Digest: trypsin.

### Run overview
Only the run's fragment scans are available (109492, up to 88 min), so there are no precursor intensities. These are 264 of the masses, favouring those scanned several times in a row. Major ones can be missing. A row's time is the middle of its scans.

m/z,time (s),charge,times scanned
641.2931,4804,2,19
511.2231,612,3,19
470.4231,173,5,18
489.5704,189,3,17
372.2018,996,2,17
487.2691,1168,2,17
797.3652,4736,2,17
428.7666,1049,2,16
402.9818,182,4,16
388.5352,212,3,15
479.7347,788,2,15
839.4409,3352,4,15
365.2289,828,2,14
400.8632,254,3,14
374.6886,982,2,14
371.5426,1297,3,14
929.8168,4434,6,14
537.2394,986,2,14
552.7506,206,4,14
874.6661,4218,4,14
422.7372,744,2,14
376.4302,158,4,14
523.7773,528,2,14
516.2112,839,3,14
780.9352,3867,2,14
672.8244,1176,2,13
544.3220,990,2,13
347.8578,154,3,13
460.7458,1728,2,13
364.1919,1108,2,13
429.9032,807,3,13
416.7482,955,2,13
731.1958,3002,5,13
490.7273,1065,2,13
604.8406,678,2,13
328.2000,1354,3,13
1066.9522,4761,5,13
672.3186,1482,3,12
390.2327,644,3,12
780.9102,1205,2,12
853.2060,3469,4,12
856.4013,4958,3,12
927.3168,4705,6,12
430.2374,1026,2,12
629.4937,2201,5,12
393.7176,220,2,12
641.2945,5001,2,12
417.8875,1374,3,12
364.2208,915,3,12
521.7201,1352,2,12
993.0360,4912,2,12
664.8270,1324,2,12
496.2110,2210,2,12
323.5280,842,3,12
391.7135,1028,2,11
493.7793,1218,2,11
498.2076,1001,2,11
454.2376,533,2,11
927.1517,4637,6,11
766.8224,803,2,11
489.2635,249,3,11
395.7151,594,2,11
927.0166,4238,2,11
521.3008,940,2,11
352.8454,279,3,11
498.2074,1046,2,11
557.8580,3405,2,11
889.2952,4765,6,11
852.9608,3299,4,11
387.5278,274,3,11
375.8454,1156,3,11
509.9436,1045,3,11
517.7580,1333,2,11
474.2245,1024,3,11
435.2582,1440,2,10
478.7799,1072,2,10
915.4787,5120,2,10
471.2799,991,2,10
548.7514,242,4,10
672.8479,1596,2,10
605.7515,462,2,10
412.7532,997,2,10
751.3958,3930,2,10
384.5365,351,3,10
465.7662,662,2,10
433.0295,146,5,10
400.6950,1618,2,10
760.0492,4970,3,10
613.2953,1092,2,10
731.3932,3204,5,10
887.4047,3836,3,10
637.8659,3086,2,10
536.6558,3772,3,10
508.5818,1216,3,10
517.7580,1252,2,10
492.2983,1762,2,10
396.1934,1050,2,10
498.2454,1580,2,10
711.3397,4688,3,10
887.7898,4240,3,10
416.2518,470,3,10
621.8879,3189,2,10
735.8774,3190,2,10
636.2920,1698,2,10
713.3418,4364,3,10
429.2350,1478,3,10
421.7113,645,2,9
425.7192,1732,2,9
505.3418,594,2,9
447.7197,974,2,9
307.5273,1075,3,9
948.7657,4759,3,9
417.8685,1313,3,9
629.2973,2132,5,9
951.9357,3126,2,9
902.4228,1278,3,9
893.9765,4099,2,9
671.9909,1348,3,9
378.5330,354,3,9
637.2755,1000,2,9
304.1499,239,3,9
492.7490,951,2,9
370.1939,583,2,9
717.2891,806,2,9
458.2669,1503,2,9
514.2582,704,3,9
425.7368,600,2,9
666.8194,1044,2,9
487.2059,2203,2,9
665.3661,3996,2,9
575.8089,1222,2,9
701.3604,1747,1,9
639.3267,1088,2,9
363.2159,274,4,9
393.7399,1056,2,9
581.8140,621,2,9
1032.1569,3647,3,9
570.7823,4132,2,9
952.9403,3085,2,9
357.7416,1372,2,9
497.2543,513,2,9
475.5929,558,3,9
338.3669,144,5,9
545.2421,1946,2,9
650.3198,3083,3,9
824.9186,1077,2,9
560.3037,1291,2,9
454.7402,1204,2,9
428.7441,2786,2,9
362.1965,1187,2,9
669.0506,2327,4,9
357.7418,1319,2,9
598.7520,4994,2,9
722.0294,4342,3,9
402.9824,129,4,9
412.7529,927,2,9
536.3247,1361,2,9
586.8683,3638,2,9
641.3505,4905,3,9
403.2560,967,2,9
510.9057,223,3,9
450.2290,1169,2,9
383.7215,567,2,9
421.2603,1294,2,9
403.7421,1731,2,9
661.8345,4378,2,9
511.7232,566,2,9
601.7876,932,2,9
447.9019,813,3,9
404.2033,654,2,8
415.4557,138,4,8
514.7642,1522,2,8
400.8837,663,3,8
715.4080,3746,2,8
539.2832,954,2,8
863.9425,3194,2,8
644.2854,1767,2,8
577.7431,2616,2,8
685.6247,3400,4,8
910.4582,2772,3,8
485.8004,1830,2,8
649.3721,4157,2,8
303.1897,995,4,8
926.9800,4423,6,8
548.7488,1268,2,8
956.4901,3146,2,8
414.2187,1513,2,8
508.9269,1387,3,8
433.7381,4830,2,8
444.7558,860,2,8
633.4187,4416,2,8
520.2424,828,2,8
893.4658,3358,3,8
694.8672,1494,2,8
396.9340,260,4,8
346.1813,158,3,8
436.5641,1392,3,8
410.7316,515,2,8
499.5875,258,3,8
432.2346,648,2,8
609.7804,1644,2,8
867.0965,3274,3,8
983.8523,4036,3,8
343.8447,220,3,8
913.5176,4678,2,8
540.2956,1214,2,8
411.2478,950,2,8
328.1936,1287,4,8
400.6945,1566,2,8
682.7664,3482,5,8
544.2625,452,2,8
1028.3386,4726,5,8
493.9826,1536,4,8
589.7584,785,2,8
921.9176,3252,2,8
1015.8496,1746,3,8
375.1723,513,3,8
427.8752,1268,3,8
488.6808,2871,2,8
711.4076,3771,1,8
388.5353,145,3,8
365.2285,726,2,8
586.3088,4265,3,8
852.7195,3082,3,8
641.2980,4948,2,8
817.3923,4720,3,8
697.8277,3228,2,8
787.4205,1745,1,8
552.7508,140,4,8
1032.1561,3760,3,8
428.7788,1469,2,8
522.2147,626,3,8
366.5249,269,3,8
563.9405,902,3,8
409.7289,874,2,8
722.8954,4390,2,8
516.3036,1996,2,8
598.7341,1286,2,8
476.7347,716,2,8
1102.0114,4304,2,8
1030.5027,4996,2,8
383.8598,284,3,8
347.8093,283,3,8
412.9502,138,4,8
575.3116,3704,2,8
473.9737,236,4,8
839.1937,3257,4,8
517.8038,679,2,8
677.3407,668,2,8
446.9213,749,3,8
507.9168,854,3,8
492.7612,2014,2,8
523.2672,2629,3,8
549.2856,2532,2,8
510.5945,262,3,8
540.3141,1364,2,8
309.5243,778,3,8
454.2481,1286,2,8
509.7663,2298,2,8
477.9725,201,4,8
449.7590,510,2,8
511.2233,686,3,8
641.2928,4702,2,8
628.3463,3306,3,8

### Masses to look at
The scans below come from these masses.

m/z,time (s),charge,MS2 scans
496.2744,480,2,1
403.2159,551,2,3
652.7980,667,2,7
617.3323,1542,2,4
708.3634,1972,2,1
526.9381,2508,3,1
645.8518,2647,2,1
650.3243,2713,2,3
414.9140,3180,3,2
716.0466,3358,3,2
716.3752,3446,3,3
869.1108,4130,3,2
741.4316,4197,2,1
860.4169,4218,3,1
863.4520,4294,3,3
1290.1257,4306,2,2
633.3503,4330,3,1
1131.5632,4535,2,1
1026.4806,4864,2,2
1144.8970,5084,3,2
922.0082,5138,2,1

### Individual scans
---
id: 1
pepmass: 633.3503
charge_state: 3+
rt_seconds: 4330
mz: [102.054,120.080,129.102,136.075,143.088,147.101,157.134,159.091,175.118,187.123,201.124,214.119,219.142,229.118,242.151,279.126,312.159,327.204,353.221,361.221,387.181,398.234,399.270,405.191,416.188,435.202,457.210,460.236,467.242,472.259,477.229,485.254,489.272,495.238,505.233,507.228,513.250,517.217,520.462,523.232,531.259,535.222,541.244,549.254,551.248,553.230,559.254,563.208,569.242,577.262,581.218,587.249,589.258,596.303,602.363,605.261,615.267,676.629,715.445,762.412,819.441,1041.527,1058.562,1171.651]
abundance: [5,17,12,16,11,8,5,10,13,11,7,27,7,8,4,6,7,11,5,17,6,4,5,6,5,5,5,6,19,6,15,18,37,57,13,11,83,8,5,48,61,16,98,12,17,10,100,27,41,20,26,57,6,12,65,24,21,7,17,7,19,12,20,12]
What it could be:
#1 VNLADTILDNNLLQSVR, probability 99%
Assigned peaks: 175.118 -> y1 | 214.119 -> b2 | 327.204 -> b3 | 361.221 -> y3 | 398.234 -> b4 | 472.259 -> y4-NH3 | 489.272 -> y4 | 596.303 -> b6-H2O | 602.363 -> y5 | 715.445 -> y6 | 1041.527 -> y9-NH3 | 1058.562 -> y9 | 1171.651 -> y10

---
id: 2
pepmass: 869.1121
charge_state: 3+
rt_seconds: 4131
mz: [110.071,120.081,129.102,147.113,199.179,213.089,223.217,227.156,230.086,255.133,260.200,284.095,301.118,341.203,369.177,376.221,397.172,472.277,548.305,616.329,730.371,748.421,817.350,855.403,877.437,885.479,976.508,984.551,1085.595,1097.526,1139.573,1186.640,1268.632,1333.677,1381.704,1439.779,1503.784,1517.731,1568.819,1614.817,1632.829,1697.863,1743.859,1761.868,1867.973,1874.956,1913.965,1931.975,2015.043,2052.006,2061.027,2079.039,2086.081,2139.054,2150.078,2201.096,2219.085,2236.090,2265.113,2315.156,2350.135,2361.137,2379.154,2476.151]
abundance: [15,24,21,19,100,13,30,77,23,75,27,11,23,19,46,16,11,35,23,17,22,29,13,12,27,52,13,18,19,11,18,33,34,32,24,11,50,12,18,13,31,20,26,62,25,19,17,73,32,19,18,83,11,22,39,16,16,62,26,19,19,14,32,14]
What it could be:
#1 IIN(deam)NAFGIEEGLM(ox)TTVHSITATQK, probability 45%
#2 IINN(deam)AFGIEEGLM(ox)TTVHSITATQK, probability 40%
#3 IINNAFGIEEGLM(ox)TTVHSITATQK selected as M+1, probability 10%
Assigned peaks, taking the likeliest candidate: 110.071 -> H immonium | 120.081 -> F immonium | 129.102 -> y1-H2O | 147.113 -> y1 | 199.179 -> a2 | 376.221 -> y3 | 548.305 -> y5 | 748.421 -> y7 | 885.479 -> y8 | 984.551 -> y9 | 1085.595 -> y10 | 1186.640 -> y11 | 1333.677 -> y12 | 1439.779 -> y14-CH4SO | 1503.784 -> y14 | 1568.819 -> y15-CH4SO | 1614.817 -> y15-H2O | 1632.829 -> y15 | 1697.863 -> y16-CH4SO | 1743.859 -> y16-H2O | 1761.868 -> y16 | 1867.973 -> y18-CH4SO | 1874.956 -> y17 | 1913.965 -> y18-H2O | 1931.975 -> y18 | 2015.043 -> y19-CH4SO | 2061.027 -> y19-H2O | 2079.039 -> y19 | 2086.081 -> y20-CH4SO | 2150.078 -> y20 | 2315.156 -> y22-CH4SO | 2361.137 -> y22-H2O | 2379.154 -> y22

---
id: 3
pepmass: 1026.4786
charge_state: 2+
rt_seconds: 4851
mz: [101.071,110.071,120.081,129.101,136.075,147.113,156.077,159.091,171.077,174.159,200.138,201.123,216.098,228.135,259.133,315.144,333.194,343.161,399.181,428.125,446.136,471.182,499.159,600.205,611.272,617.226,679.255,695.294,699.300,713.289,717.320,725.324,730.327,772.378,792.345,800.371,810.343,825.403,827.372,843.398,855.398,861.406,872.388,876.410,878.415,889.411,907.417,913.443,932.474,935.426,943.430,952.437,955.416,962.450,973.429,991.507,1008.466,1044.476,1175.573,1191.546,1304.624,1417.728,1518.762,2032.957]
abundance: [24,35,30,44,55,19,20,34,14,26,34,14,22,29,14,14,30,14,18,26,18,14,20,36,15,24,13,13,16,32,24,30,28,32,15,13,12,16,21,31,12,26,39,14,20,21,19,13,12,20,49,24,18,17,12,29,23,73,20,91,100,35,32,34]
What it could be:
#1 QSCGSATILFTAFNDYWK, probability 99%
Assigned peaks: 101.071 -> a1 | 120.081 -> F immonium | 129.101 -> y1-H2O | 136.075 -> Y immonium | 147.113 -> y1 | 159.091 -> W immonium | 216.098 -> b2 | 333.194 -> y2 | 446.136 -> b5-NH3 | 725.324 -> y5 | 843.398 -> b9-H2O | 861.406 -> b9 | 872.388 -> y6 | 943.430 -> y7 | 962.450 -> y17^2 | 1044.476 -> y8 | 1191.546 -> y9 | 1304.624 -> y10 | 1417.728 -> y11 | 1518.762 -> y12

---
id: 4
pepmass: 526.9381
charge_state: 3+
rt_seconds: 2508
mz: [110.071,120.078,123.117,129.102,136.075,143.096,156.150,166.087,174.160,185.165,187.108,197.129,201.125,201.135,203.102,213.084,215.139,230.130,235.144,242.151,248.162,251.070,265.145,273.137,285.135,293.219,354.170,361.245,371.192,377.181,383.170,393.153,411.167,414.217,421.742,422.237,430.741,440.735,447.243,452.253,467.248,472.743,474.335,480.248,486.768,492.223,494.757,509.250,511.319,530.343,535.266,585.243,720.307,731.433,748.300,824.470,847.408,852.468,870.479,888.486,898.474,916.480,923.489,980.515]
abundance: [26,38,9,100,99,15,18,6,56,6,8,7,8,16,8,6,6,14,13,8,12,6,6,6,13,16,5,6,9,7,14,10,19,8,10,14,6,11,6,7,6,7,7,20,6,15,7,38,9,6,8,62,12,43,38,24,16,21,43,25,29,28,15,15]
What it could be:
#1 HFGENYVQELITK selected as M+1, probability 99%
Assigned peaks: 110.071 -> H immonium | 129.102 -> y1-H2O | 136.075 -> Y immonium | 248.162 -> y2 | 285.135 -> b2 | 361.245 -> y3 | 371.192 -> QEL internal | 377.181 -> NYV internal | 474.335 -> y4 | 585.243 -> b5 | 720.307 -> a6 | 731.433 -> y6 | 748.300 -> b6

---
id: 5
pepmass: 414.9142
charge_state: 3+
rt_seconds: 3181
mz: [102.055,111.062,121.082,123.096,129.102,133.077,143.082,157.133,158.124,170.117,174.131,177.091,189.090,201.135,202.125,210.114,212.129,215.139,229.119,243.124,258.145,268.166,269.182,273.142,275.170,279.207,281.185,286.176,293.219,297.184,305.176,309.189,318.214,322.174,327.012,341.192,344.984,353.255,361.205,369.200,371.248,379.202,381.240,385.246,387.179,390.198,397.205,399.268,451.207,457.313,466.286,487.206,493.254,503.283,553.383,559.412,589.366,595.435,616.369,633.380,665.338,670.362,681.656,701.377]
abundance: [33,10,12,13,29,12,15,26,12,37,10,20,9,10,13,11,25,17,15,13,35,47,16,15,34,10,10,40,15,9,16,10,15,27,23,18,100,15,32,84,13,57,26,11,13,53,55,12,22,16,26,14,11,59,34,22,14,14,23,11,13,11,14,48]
What it could be:
#1 LATIVEIIDQK, probability 98%
Assigned peaks: 102.055 -> E immonium | 129.102 -> y1-H2O | 157.133 -> a2 | 258.145 -> y2-NH3 | 268.166 -> b3-H2O | 275.170 -> y2 | 286.176 -> b3 | 385.246 -> ATIV internal | 390.198 -> y3 | 399.268 -> b4 | 503.283 -> y4 | 616.369 -> y5

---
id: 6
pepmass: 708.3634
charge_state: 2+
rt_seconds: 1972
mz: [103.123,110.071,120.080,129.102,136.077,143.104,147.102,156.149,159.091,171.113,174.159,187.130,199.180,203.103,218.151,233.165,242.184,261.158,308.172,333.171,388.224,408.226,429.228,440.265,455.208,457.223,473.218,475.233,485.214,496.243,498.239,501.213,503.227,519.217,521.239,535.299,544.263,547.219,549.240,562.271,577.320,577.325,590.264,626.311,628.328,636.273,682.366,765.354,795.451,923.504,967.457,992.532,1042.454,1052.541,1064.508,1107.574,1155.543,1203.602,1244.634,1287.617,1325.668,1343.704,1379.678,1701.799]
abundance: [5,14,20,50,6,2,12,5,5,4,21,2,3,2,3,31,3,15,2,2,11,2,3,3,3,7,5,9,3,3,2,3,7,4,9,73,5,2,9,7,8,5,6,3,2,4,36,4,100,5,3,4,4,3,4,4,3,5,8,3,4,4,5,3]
What it could be:
#1 GLHDENVYNLIK selected as M+1, probability 60%
Assigned peaks: 110.071 -> H immonium | 129.102 -> y1-H2O | 136.077 -> Y immonium | 171.113 -> b2 | 242.184 -> y2-H2O | 308.172 -> b3 | 626.311 -> b11-NH3^2 | 765.354 -> b7 | 992.532 -> y8 | 1042.454 -> b9 | 1107.574 -> y9 | 1155.543 -> b10 | 1244.634 -> y10

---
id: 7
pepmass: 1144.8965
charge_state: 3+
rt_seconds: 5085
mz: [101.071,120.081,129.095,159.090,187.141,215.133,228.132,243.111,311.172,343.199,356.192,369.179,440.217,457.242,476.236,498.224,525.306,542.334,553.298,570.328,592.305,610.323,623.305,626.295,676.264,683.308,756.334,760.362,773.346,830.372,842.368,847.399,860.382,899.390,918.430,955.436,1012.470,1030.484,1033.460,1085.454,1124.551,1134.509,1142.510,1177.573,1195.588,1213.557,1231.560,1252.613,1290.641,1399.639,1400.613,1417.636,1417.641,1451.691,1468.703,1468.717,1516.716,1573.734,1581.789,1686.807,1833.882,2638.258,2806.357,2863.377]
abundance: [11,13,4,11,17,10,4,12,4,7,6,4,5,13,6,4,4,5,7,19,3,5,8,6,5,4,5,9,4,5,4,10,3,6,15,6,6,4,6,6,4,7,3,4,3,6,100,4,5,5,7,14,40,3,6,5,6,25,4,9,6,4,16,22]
What it could be:
#1 TLQNLGPAAEEAGFSIFLGVWPTDASHFAEEK, probability 99%
Assigned peaks: 101.071 -> Q immonium | 120.081 -> F immonium | 159.090 -> W immonium | 187.141 -> a2 | 243.111 -> QN internal | 343.199 -> b3 | 356.192 -> LQN internal | 369.179 -> PAAE internal | 440.217 -> b4-NH3 | 457.242 -> b4 | 476.236 -> y4 | 498.224 -> PAAEE internal | 542.334 -> a5 | 553.298 -> b5-NH3 | 570.328 -> b5 | 610.323 -> b6-NH3 | 623.305 -> y5 | 760.362 -> y6 | 830.372 -> y7-NH3 | 847.399 -> y7 | 918.430 -> y8 | 1033.460 -> y9 | 1124.551 -> b11 | 1134.509 -> y10 | 1177.573 -> b12-H2O | 1195.588 -> b12 | 1213.557 -> y11-H2O | 1231.560 -> y11 | 1252.613 -> b13 | 1399.639 -> y12-H2O | 1400.613 -> y12-NH3 | 1417.636 -> y12 | 1468.703 -> b15-H2O | 1516.716 -> y13 | 1573.734 -> y14 | 1581.789 -> b16-H2O | 1686.807 -> y15 | 1833.882 -> y16 | 2638.258 -> y24 | 2806.357 -> y26 | 2863.377 -> y27

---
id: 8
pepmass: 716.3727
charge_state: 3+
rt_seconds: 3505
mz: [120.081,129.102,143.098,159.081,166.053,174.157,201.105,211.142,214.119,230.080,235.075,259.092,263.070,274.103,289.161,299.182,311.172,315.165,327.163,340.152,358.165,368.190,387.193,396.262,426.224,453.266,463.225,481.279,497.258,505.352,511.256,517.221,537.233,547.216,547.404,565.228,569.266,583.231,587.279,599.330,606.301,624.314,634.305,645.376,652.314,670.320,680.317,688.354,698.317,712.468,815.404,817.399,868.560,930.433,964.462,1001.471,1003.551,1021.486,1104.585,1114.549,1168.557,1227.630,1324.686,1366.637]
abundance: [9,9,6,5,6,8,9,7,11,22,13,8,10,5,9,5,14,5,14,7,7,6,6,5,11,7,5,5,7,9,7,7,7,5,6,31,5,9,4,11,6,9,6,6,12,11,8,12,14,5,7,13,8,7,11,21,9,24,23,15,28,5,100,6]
What it could be:
#1 DGGLGPVNIPLIADTN(deam)HSLSR, probability 90%
Assigned peaks: 230.080 -> b3 | 311.172 -> PVN internal | 599.330 -> y5 | 815.404 -> y7 | 930.433 -> y8 | 1001.471 -> y9 | 1114.549 -> y10 | 1227.630 -> y11 | 1324.686 -> y12

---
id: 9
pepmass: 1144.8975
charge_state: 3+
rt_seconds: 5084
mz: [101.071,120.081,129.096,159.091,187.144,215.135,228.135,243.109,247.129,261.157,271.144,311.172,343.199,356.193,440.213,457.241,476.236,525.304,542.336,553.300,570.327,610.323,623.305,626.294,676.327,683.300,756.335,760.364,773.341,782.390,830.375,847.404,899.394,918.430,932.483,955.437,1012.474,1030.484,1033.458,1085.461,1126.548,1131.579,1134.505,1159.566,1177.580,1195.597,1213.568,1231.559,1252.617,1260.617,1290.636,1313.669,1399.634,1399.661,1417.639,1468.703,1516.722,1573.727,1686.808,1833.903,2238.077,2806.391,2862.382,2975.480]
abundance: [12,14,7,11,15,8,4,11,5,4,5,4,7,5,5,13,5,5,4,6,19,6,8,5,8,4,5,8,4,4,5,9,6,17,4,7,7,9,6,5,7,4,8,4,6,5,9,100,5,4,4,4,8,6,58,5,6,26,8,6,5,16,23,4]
Same precursor as scan 7 and at about the same time. The peaks in common include that scan's y8, y9, y10, y11, y12, y13, y14 and y15.
What it could be:
#1 TLQNLGPAAEEAGFSIFLGVWPTDASHFAEEK, probability 99%
Assigned peaks: 101.071 -> Q immonium | 120.081 -> F immonium | 159.091 -> W immonium | 187.144 -> a2 | 228.135 -> NL internal | 243.109 -> QN internal | 343.199 -> b3 | 356.193 -> LQN internal | 440.213 -> b4-NH3 | 457.241 -> b4 | 476.236 -> y4 | 553.300 -> b5-NH3 | 570.327 -> b5 | 610.323 -> b6-NH3 | 623.305 -> y5 | 760.364 -> y6 | 830.375 -> y7-NH3 | 847.404 -> y7 | 918.430 -> y8 | 1033.458 -> y9 | 1134.505 -> y10 | 1177.580 -> b12-H2O | 1195.597 -> b12 | 1231.559 -> y11 | 1252.617 -> b13 | 1399.634 -> y12-H2O | 1417.639 -> y12 | 1468.703 -> b15-H2O | 1516.722 -> y13 | 1573.727 -> y14 | 1686.808 -> y15 | 2238.077 -> y20

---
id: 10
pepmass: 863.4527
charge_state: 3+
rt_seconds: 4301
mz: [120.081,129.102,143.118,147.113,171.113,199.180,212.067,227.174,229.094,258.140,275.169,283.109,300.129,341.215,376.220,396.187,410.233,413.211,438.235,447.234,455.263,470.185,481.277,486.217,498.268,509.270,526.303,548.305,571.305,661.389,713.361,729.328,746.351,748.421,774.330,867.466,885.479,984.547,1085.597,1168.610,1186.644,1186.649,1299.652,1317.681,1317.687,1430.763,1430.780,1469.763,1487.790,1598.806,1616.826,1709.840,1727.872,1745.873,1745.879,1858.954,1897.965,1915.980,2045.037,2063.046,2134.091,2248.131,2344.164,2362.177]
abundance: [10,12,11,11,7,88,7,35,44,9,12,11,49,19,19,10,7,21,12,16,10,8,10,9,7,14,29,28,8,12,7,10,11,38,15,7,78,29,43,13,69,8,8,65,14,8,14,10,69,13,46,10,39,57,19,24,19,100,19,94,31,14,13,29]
What it could be:
#1 IINNAFGIEEGLMTTVHSITATQK, probability 99%
Assigned peaks: 120.081 -> F immonium | 129.102 -> y1-H2O | 143.118 -> GI-CO internal | 147.113 -> y1 | 171.113 -> GI internal | 199.180 -> a2 | 227.174 -> b2 | 229.094 -> NN internal | 275.169 -> y2 | 300.129 -> NNA internal | 341.215 -> b3 | 376.220 -> y3 | 438.235 -> b4-NH3 | 455.263 -> b4 | 509.270 -> b5-NH3 | 526.303 -> b5 | 548.305 -> y5 | 661.389 -> y6 | 713.361 -> b7-NH3 | 748.421 -> y7 | 867.466 -> y8-H2O | 885.479 -> y8 | 984.547 -> y9 | 1085.597 -> y10 | 1186.644 -> y11 | 1317.681 -> y12 | 1430.763 -> y13 | 1487.790 -> y14 | 1616.826 -> y15 | 1727.872 -> y16-H2O | 1745.873 -> y16 | 1858.954 -> y17 | 1897.965 -> y18-H2O | 1915.980 -> y18 | 2045.037 -> y19-H2O | 2063.046 -> y19 | 2134.091 -> y20 | 2248.131 -> y21 | 2344.164 -> y22-H2O | 2362.177 -> y22

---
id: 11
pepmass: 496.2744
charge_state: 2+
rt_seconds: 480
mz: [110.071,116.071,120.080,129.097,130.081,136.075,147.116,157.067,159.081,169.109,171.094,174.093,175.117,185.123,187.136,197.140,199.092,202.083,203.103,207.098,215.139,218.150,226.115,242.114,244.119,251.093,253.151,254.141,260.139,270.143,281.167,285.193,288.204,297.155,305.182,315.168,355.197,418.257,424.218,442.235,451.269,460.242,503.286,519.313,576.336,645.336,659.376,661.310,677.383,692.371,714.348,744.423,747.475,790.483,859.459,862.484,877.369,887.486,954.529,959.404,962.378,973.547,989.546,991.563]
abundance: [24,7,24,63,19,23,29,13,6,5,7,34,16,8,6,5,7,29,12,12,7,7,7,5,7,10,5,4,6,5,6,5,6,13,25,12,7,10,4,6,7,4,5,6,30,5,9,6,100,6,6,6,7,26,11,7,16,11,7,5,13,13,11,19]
What it could be:
#1 NSITGTISAK, probability 99%
Assigned peaks: 202.083 -> b2 | 218.150 -> y2 | 297.155 -> b3-H2O | 305.182 -> y3 | 315.168 -> b3 | 519.313 -> y5 | 576.336 -> y6 | 659.376 -> y7-H2O | 677.383 -> y7

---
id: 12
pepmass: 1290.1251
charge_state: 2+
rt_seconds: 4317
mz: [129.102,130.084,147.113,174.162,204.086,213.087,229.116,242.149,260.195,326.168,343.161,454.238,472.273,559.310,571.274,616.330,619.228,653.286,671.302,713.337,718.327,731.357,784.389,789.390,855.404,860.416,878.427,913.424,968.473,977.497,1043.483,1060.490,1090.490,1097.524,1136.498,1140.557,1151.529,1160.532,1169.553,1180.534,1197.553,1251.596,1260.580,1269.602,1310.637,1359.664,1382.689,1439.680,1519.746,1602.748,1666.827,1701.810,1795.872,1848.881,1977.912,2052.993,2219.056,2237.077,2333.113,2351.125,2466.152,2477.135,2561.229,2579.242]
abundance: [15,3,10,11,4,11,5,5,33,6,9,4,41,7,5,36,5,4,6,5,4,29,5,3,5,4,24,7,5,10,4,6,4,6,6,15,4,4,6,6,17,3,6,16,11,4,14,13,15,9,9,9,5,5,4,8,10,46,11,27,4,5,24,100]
What it could be:
#1 LDNPSGSLEFHLEYVFN(deam)GSPDIK, probability 99%
Assigned peaks: 129.102 -> y1-H2O | 130.084 -> y1-NH3 | 147.113 -> y1 | 213.087 -> PD internal | 229.116 -> b2 | 260.195 -> y2 | 343.161 -> b3 | 472.273 -> y4 | 559.310 -> y5 | 571.274 -> PSGSLE internal | 616.330 -> y6 | 653.286 -> b7-H2O | 671.302 -> b7 | 731.357 -> y7 | 784.389 -> b8 | 860.416 -> y8-H2O | 878.427 -> y8 | 913.424 -> b9 | 977.497 -> y9 | 1060.490 -> b10 | 1140.557 -> y10 | 1151.529 -> b21-H2O^2 | 1160.532 -> b21^2 | 1169.553 -> a11 | 1180.534 -> b11-NH3 | 1197.553 -> b11 | 1251.596 -> y11-H2O | 1269.602 -> y11 | 1310.637 -> b12 | 1382.689 -> y12 | 1439.680 -> b13 | 1519.746 -> y13 | 1602.748 -> b14 | 1666.827 -> y14 | 1701.810 -> b15 | 1795.872 -> y15 | 1848.881 -> b16 | 2052.993 -> y18 | 2219.056 -> y20-H2O | 2237.077 -> y20 | 2333.113 -> y21-H2O | 2351.125 -> y21 | 2466.152 -> y22 | 2579.242 -> p

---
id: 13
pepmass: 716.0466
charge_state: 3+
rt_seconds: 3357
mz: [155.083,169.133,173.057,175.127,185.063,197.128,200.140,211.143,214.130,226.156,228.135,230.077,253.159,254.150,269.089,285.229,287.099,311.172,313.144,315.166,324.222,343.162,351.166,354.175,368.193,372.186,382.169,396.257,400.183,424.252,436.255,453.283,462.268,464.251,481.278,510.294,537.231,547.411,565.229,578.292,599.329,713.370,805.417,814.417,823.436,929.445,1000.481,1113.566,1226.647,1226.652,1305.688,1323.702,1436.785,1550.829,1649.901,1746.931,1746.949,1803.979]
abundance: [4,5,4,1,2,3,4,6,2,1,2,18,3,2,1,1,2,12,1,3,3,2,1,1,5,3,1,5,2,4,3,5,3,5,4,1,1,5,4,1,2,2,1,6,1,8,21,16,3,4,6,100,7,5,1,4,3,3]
Against scan 8, this peptide measures about 0.98 Da lighter. The peaks in common include scan 8's b3 and y5. Shifted by that mass: scan 8's y7 to 814.417, y8 to 929.445, y9 to 1000.481, y10 to 1113.566, y11 to 1226.647.
What it could be:
#1 DGGLGPVNIPLIADTNHSLSR, probability 99%
Assigned peaks: 155.083 -> GP internal | 169.133 -> PV-CO internal | 173.057 -> b2 | 197.128 -> PV internal | 200.140 -> NI-CO internal | 211.143 -> IP internal | 228.135 -> NI internal | 230.077 -> b3 | 254.150 -> GPV internal | 311.172 -> PVN internal | 315.166 -> a4 | 343.162 -> b4 | 368.193 -> GPVN internal | 372.186 -> a5 | 382.169 -> b5-H2O | 400.183 -> b5 | 424.252 -> PVNI internal | 462.268 -> y4 | 510.294 -> PLIAD internal | 578.292 -> b7-H2O | 599.329 -> y5 | 713.370 -> y6 | 805.417 -> b9-H2O | 814.417 -> y7 | 823.436 -> b9 | 929.445 -> y8 | 1000.481 -> y9 | 1113.566 -> y10 | 1226.647 -> y11 | 1305.688 -> y12-H2O | 1323.702 -> y12 | 1436.785 -> y13 | 1550.829 -> y14 | 1649.901 -> y15 | 1746.949 -> y16 | 1803.979 -> y17

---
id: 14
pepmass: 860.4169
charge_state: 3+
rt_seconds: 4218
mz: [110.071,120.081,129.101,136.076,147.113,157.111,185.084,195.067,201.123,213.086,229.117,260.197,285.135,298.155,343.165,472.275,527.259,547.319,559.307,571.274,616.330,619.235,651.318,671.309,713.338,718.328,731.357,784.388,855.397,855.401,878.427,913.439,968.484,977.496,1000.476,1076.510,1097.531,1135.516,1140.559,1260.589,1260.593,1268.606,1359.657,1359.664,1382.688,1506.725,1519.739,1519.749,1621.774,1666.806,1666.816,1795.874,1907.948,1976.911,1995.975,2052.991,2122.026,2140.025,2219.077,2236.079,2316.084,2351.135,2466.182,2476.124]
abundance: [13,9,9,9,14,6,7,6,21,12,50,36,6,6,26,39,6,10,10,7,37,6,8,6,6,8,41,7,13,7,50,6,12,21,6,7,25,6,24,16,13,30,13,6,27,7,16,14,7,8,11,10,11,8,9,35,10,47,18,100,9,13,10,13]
Same neutral mass as scan 12, at another charge, but 2 min earlier. Shared peaks include scan 12's y10, y12, y13, y14, y15, y18, y21 and y22.
What it could be:
#1 LDNPSGSLEFHLEYVFN(deam)GSPDIK, probability 99%
Assigned peaks: 110.071 -> H immonium | 120.081 -> F immonium | 129.101 -> y1-H2O | 136.076 -> Y immonium | 147.113 -> y1 | 201.123 -> a2 | 213.086 -> PD internal | 229.117 -> b2 | 260.197 -> y2 | 285.135 -> FH internal | 343.165 -> b3 | 472.275 -> y4 | 527.259 -> LEFH internal | 559.307 -> y5 | 571.274 -> PSGSLE internal | 616.330 -> y6 | 671.309 -> b7 | 713.338 -> y7-H2O | 731.357 -> y7 | 784.388 -> b8 | 878.427 -> y8 | 913.439 -> b9 | 977.496 -> y9 | 1140.559 -> y10 | 1382.688 -> y12 | 1519.739 -> y13 | 1666.816 -> y14 | 1795.874 -> y15 | 1995.975 -> y17 | 2052.991 -> y18 | 2122.026 -> y19-H2O | 2140.025 -> y19 | 2219.077 -> y20-H2O | 2351.135 -> y21 | 2466.182 -> y22

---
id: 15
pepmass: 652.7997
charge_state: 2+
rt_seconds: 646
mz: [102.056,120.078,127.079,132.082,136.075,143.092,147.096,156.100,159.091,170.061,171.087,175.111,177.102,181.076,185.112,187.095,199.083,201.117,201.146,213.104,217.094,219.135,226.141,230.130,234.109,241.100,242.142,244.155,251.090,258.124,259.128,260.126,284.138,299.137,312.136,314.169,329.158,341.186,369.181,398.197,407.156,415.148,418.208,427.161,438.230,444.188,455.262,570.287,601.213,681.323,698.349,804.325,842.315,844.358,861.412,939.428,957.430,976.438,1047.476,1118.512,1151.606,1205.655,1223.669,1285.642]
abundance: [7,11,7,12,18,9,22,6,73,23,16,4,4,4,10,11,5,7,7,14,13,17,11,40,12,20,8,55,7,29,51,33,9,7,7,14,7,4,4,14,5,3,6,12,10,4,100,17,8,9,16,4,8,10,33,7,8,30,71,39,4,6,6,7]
What it could be:
#1 WAADYQDPNPK, probability 99%
Assigned peaks: 136.075 -> Y immonium | 159.091 -> W immonium | 230.130 -> a2 | 258.124 -> b2 | 329.158 -> b3 | 341.186 -> y3-NH3 | 407.156 -> DYQ internal | 444.188 -> b4 | 455.262 -> y4 | 570.287 -> y5 | 681.323 -> y6-NH3 | 698.349 -> y6 | 861.412 -> y7 | 976.438 -> y8 | 1047.476 -> y9 | 1118.512 -> y10

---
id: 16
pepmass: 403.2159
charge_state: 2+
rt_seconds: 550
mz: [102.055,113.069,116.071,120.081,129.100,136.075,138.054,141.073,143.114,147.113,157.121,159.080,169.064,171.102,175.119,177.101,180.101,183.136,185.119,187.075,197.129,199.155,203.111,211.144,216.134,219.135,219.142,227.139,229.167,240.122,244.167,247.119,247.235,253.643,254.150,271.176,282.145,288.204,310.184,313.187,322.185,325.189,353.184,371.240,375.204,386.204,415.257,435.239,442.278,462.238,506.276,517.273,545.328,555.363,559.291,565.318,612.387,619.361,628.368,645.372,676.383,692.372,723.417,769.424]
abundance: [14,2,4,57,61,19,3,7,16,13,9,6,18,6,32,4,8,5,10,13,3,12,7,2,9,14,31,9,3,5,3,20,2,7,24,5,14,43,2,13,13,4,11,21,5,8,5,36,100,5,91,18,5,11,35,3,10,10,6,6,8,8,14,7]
What it could be:
#1 EGIAM(ox)LR, probability 99%
Assigned peaks: 102.055 -> a1 | 175.119 -> y1 | 253.643 -> y4^2 | 271.176 -> y2-NH3 | 282.145 -> b3-H2O | 288.204 -> y2 | 310.184 -> y5^2 | 353.184 -> b4-H2O | 371.240 -> y3-CH4SO | 435.239 -> y3 | 442.278 -> y4-CH4SO | 506.276 -> y4 | 555.363 -> y5-CH4SO | 612.387 -> y6-CH4SO | 619.361 -> y5 | 676.383 -> y6

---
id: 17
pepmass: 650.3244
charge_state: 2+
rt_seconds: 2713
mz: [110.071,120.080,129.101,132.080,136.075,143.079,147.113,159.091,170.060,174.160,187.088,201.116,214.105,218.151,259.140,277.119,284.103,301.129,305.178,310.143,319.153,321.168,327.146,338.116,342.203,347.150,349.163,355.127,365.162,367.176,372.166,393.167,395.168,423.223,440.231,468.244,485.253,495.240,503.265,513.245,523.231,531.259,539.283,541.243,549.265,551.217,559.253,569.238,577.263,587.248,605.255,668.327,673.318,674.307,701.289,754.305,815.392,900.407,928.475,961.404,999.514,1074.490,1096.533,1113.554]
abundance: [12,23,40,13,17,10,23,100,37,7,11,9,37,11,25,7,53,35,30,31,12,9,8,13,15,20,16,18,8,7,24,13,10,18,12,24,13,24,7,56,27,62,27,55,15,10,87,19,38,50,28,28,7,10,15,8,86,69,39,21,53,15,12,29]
What it could be:
#1 WNALFEAYSAK, probability 99%
Assigned peaks: 120.080 -> F immonium | 129.101 -> y1-H2O | 136.075 -> Y immonium | 147.113 -> y1 | 159.091 -> W immonium | 218.151 -> y2 | 284.103 -> b2-NH3 | 301.129 -> b2 | 305.178 -> y3 | 372.166 -> b3 | 468.244 -> y4 | 485.253 -> b4 | 539.283 -> y5 | 668.327 -> y6 | 815.392 -> y7 | 928.475 -> y8 | 999.514 -> y9 | 1096.533 -> y10-NH3 | 1113.554 -> y10

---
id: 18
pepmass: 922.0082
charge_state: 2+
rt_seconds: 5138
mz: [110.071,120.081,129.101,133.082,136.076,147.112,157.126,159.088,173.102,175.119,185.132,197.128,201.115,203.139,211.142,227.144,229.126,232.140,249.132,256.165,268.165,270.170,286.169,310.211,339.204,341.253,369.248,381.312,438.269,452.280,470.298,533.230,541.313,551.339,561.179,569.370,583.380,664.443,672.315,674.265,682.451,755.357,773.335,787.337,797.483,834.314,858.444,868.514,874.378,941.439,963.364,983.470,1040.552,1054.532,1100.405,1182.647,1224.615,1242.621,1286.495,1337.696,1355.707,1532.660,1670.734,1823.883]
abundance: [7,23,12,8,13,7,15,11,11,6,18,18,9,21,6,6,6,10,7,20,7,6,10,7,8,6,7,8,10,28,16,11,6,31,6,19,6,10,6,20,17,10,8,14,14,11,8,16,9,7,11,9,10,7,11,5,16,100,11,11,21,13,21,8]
What it could be:
#1 VGVLTVLDAGDSDILTALA, probability 98%
Assigned peaks: 129.101 -> a2 | 203.139 -> y2 | 256.165 -> b3 | 341.253 -> a4 | 369.248 -> b4 | 470.298 -> b5 | 569.370 -> b6 | 583.380 -> y6-H2O | 664.443 -> b7-H2O | 682.451 -> b7 | 797.483 -> b8 | 868.514 -> b9 | 1040.552 -> b11 | 1224.615 -> b13-H2O | 1242.621 -> b13 | 1337.696 -> b14-H2O | 1355.707 -> b14

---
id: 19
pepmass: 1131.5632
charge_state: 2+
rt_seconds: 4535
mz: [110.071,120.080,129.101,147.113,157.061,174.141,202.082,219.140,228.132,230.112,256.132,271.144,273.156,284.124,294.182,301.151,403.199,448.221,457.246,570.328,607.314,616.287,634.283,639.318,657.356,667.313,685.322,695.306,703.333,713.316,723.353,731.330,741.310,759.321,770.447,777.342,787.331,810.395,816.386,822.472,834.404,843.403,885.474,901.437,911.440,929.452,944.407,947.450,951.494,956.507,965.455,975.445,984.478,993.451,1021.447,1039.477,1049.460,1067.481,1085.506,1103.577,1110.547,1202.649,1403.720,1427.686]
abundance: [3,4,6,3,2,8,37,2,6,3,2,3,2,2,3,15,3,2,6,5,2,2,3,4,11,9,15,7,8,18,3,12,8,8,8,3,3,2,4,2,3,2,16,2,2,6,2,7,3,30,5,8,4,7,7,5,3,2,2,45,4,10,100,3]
What it could be:
#1 FNGSPDIKSNVFADLSLYFK, probability 90%
Assigned peaks: 120.080 -> F immonium | 129.101 -> y1-H2O | 147.113 -> y1 | 202.082 -> SN internal | 294.182 -> y2 | 301.151 -> SNV internal | 448.221 -> SNVF internal | 457.246 -> y3 | 570.328 -> y4 | 657.356 -> y5 | 713.316 -> b7-H2O | 731.330 -> b7 | 770.447 -> y6 | 885.474 -> y7 | 956.507 -> y8 | 1103.577 -> y9 | 1202.649 -> y10 | 1403.720 -> y12

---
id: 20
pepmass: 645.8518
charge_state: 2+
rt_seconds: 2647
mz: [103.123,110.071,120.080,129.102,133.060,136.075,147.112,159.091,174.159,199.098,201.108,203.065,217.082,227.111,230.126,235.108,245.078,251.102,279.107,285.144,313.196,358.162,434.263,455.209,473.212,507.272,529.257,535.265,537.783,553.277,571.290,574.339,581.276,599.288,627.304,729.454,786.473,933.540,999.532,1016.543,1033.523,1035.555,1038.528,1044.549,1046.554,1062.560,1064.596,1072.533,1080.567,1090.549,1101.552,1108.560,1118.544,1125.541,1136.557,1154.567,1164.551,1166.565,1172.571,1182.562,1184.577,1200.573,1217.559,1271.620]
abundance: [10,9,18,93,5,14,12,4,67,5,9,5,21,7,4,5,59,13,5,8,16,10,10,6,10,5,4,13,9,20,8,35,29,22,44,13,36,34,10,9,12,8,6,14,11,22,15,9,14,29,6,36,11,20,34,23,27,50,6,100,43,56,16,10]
What it could be:
#1 DEIFGPVVTVSK, probability 85%
Assigned peaks: 120.080 -> F immonium | 129.102 -> y1-H2O | 147.112 -> y1 | 217.082 -> a2 | 245.078 -> b2 | 358.162 -> b3 | 434.263 -> y4 | 729.454 -> y7 | 786.473 -> y8 | 933.540 -> y9

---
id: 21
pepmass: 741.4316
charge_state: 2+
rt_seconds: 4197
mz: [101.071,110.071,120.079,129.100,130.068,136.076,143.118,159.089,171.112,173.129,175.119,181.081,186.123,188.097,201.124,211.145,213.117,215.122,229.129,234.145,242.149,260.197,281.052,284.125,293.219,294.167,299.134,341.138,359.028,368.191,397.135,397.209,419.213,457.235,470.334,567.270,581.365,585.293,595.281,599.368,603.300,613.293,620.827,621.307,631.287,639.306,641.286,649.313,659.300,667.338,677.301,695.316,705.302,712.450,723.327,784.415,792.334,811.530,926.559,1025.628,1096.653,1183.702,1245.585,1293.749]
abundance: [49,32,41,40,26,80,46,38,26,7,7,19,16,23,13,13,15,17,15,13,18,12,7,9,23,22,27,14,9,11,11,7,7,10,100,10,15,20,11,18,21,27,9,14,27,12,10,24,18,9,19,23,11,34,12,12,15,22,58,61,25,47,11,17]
What it could be:
#1 GLQSAVDVLEPLLK, probability 99%
Assigned peaks: 101.071 -> Q immonium | 143.118 -> a2 | 171.112 -> b2 | 260.197 -> y2 | 368.191 -> b4-H2O | 457.235 -> b5 | 470.334 -> y4 | 581.365 -> y5-H2O | 599.368 -> y5 | 712.450 -> y6 | 811.530 -> y7 | 926.559 -> y8 | 1025.628 -> y9 | 1096.653 -> y10 | 1183.702 -> y11 | 1293.749 -> y12-H2O

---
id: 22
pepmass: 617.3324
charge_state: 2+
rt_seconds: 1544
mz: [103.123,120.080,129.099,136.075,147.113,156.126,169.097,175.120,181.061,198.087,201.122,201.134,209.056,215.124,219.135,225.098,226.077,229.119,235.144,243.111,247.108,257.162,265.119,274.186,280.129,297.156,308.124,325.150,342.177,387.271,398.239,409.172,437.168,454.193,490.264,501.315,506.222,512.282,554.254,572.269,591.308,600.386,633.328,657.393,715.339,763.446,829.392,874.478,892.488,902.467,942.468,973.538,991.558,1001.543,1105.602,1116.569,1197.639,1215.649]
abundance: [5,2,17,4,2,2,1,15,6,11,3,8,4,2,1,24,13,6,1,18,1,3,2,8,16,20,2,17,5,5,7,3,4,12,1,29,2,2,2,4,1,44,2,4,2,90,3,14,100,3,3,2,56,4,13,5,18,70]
What it could be:
#1 QNVEYVNIVR, probability 99%
Assigned peaks: 136.075 -> Y immonium | 175.120 -> y1 | 201.122 -> VE-CO internal | 225.098 -> b2-H2O | 229.119 -> VE internal | 243.111 -> b2 | 257.162 -> y2-NH3 | 274.186 -> y2 | 325.150 -> b3-NH3 | 342.177 -> b3 | 387.271 -> y3 | 454.193 -> b4-NH3 | 490.264 -> YVNI internal | 501.315 -> y4 | 506.222 -> NVEY internal | 600.386 -> y5 | 715.339 -> b6-H2O | 763.446 -> y6 | 829.392 -> b7-H2O | 874.478 -> y7-H2O | 892.488 -> y7 | 942.468 -> b8-H2O | 973.538 -> y8-H2O | 991.558 -> y8 | 1105.602 -> y9

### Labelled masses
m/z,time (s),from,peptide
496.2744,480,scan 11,NSITGTISAK
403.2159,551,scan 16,EGIAM(ox)LR
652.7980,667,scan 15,WAADYQDPNPK
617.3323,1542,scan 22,QNVEYVNIVR
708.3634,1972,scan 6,GLHDENVYNLIK selected as M+1 (uncertain)
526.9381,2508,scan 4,HFGENYVQELITK selected as M+1
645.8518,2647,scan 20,DEIFGPVVTVSK
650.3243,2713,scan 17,WNALFEAYSAK
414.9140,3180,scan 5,LATIVEIIDQK
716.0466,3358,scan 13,DGGLGPVNIPLIADTNHSLSR
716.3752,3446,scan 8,DGGLGPVNIPLIADTN(deam)HSLSR
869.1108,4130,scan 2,IIN(deam)NAFGIEEGLM(ox)TTVHSITATQK (modification uncertain)
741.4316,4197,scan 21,GLQSAVDVLEPLLK
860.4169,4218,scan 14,LDNPSGSLEFHLEYVFN(deam)GSPDIK
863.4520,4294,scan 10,IINNAFGIEEGLMTTVHSITATQK
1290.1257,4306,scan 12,LDNPSGSLEFHLEYVFN(deam)GSPDIK
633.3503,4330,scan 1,VNLADTILDNNLLQSVR
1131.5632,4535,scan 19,FNGSPDIKSNVFADLSLYFK
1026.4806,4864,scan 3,QSCGSATILFTAFNDYWK
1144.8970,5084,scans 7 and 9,TLQNLGPAAEEAGFSIFLGVWPTDASHFAEEK
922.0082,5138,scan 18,VGVLTVLDAGDSDILTALA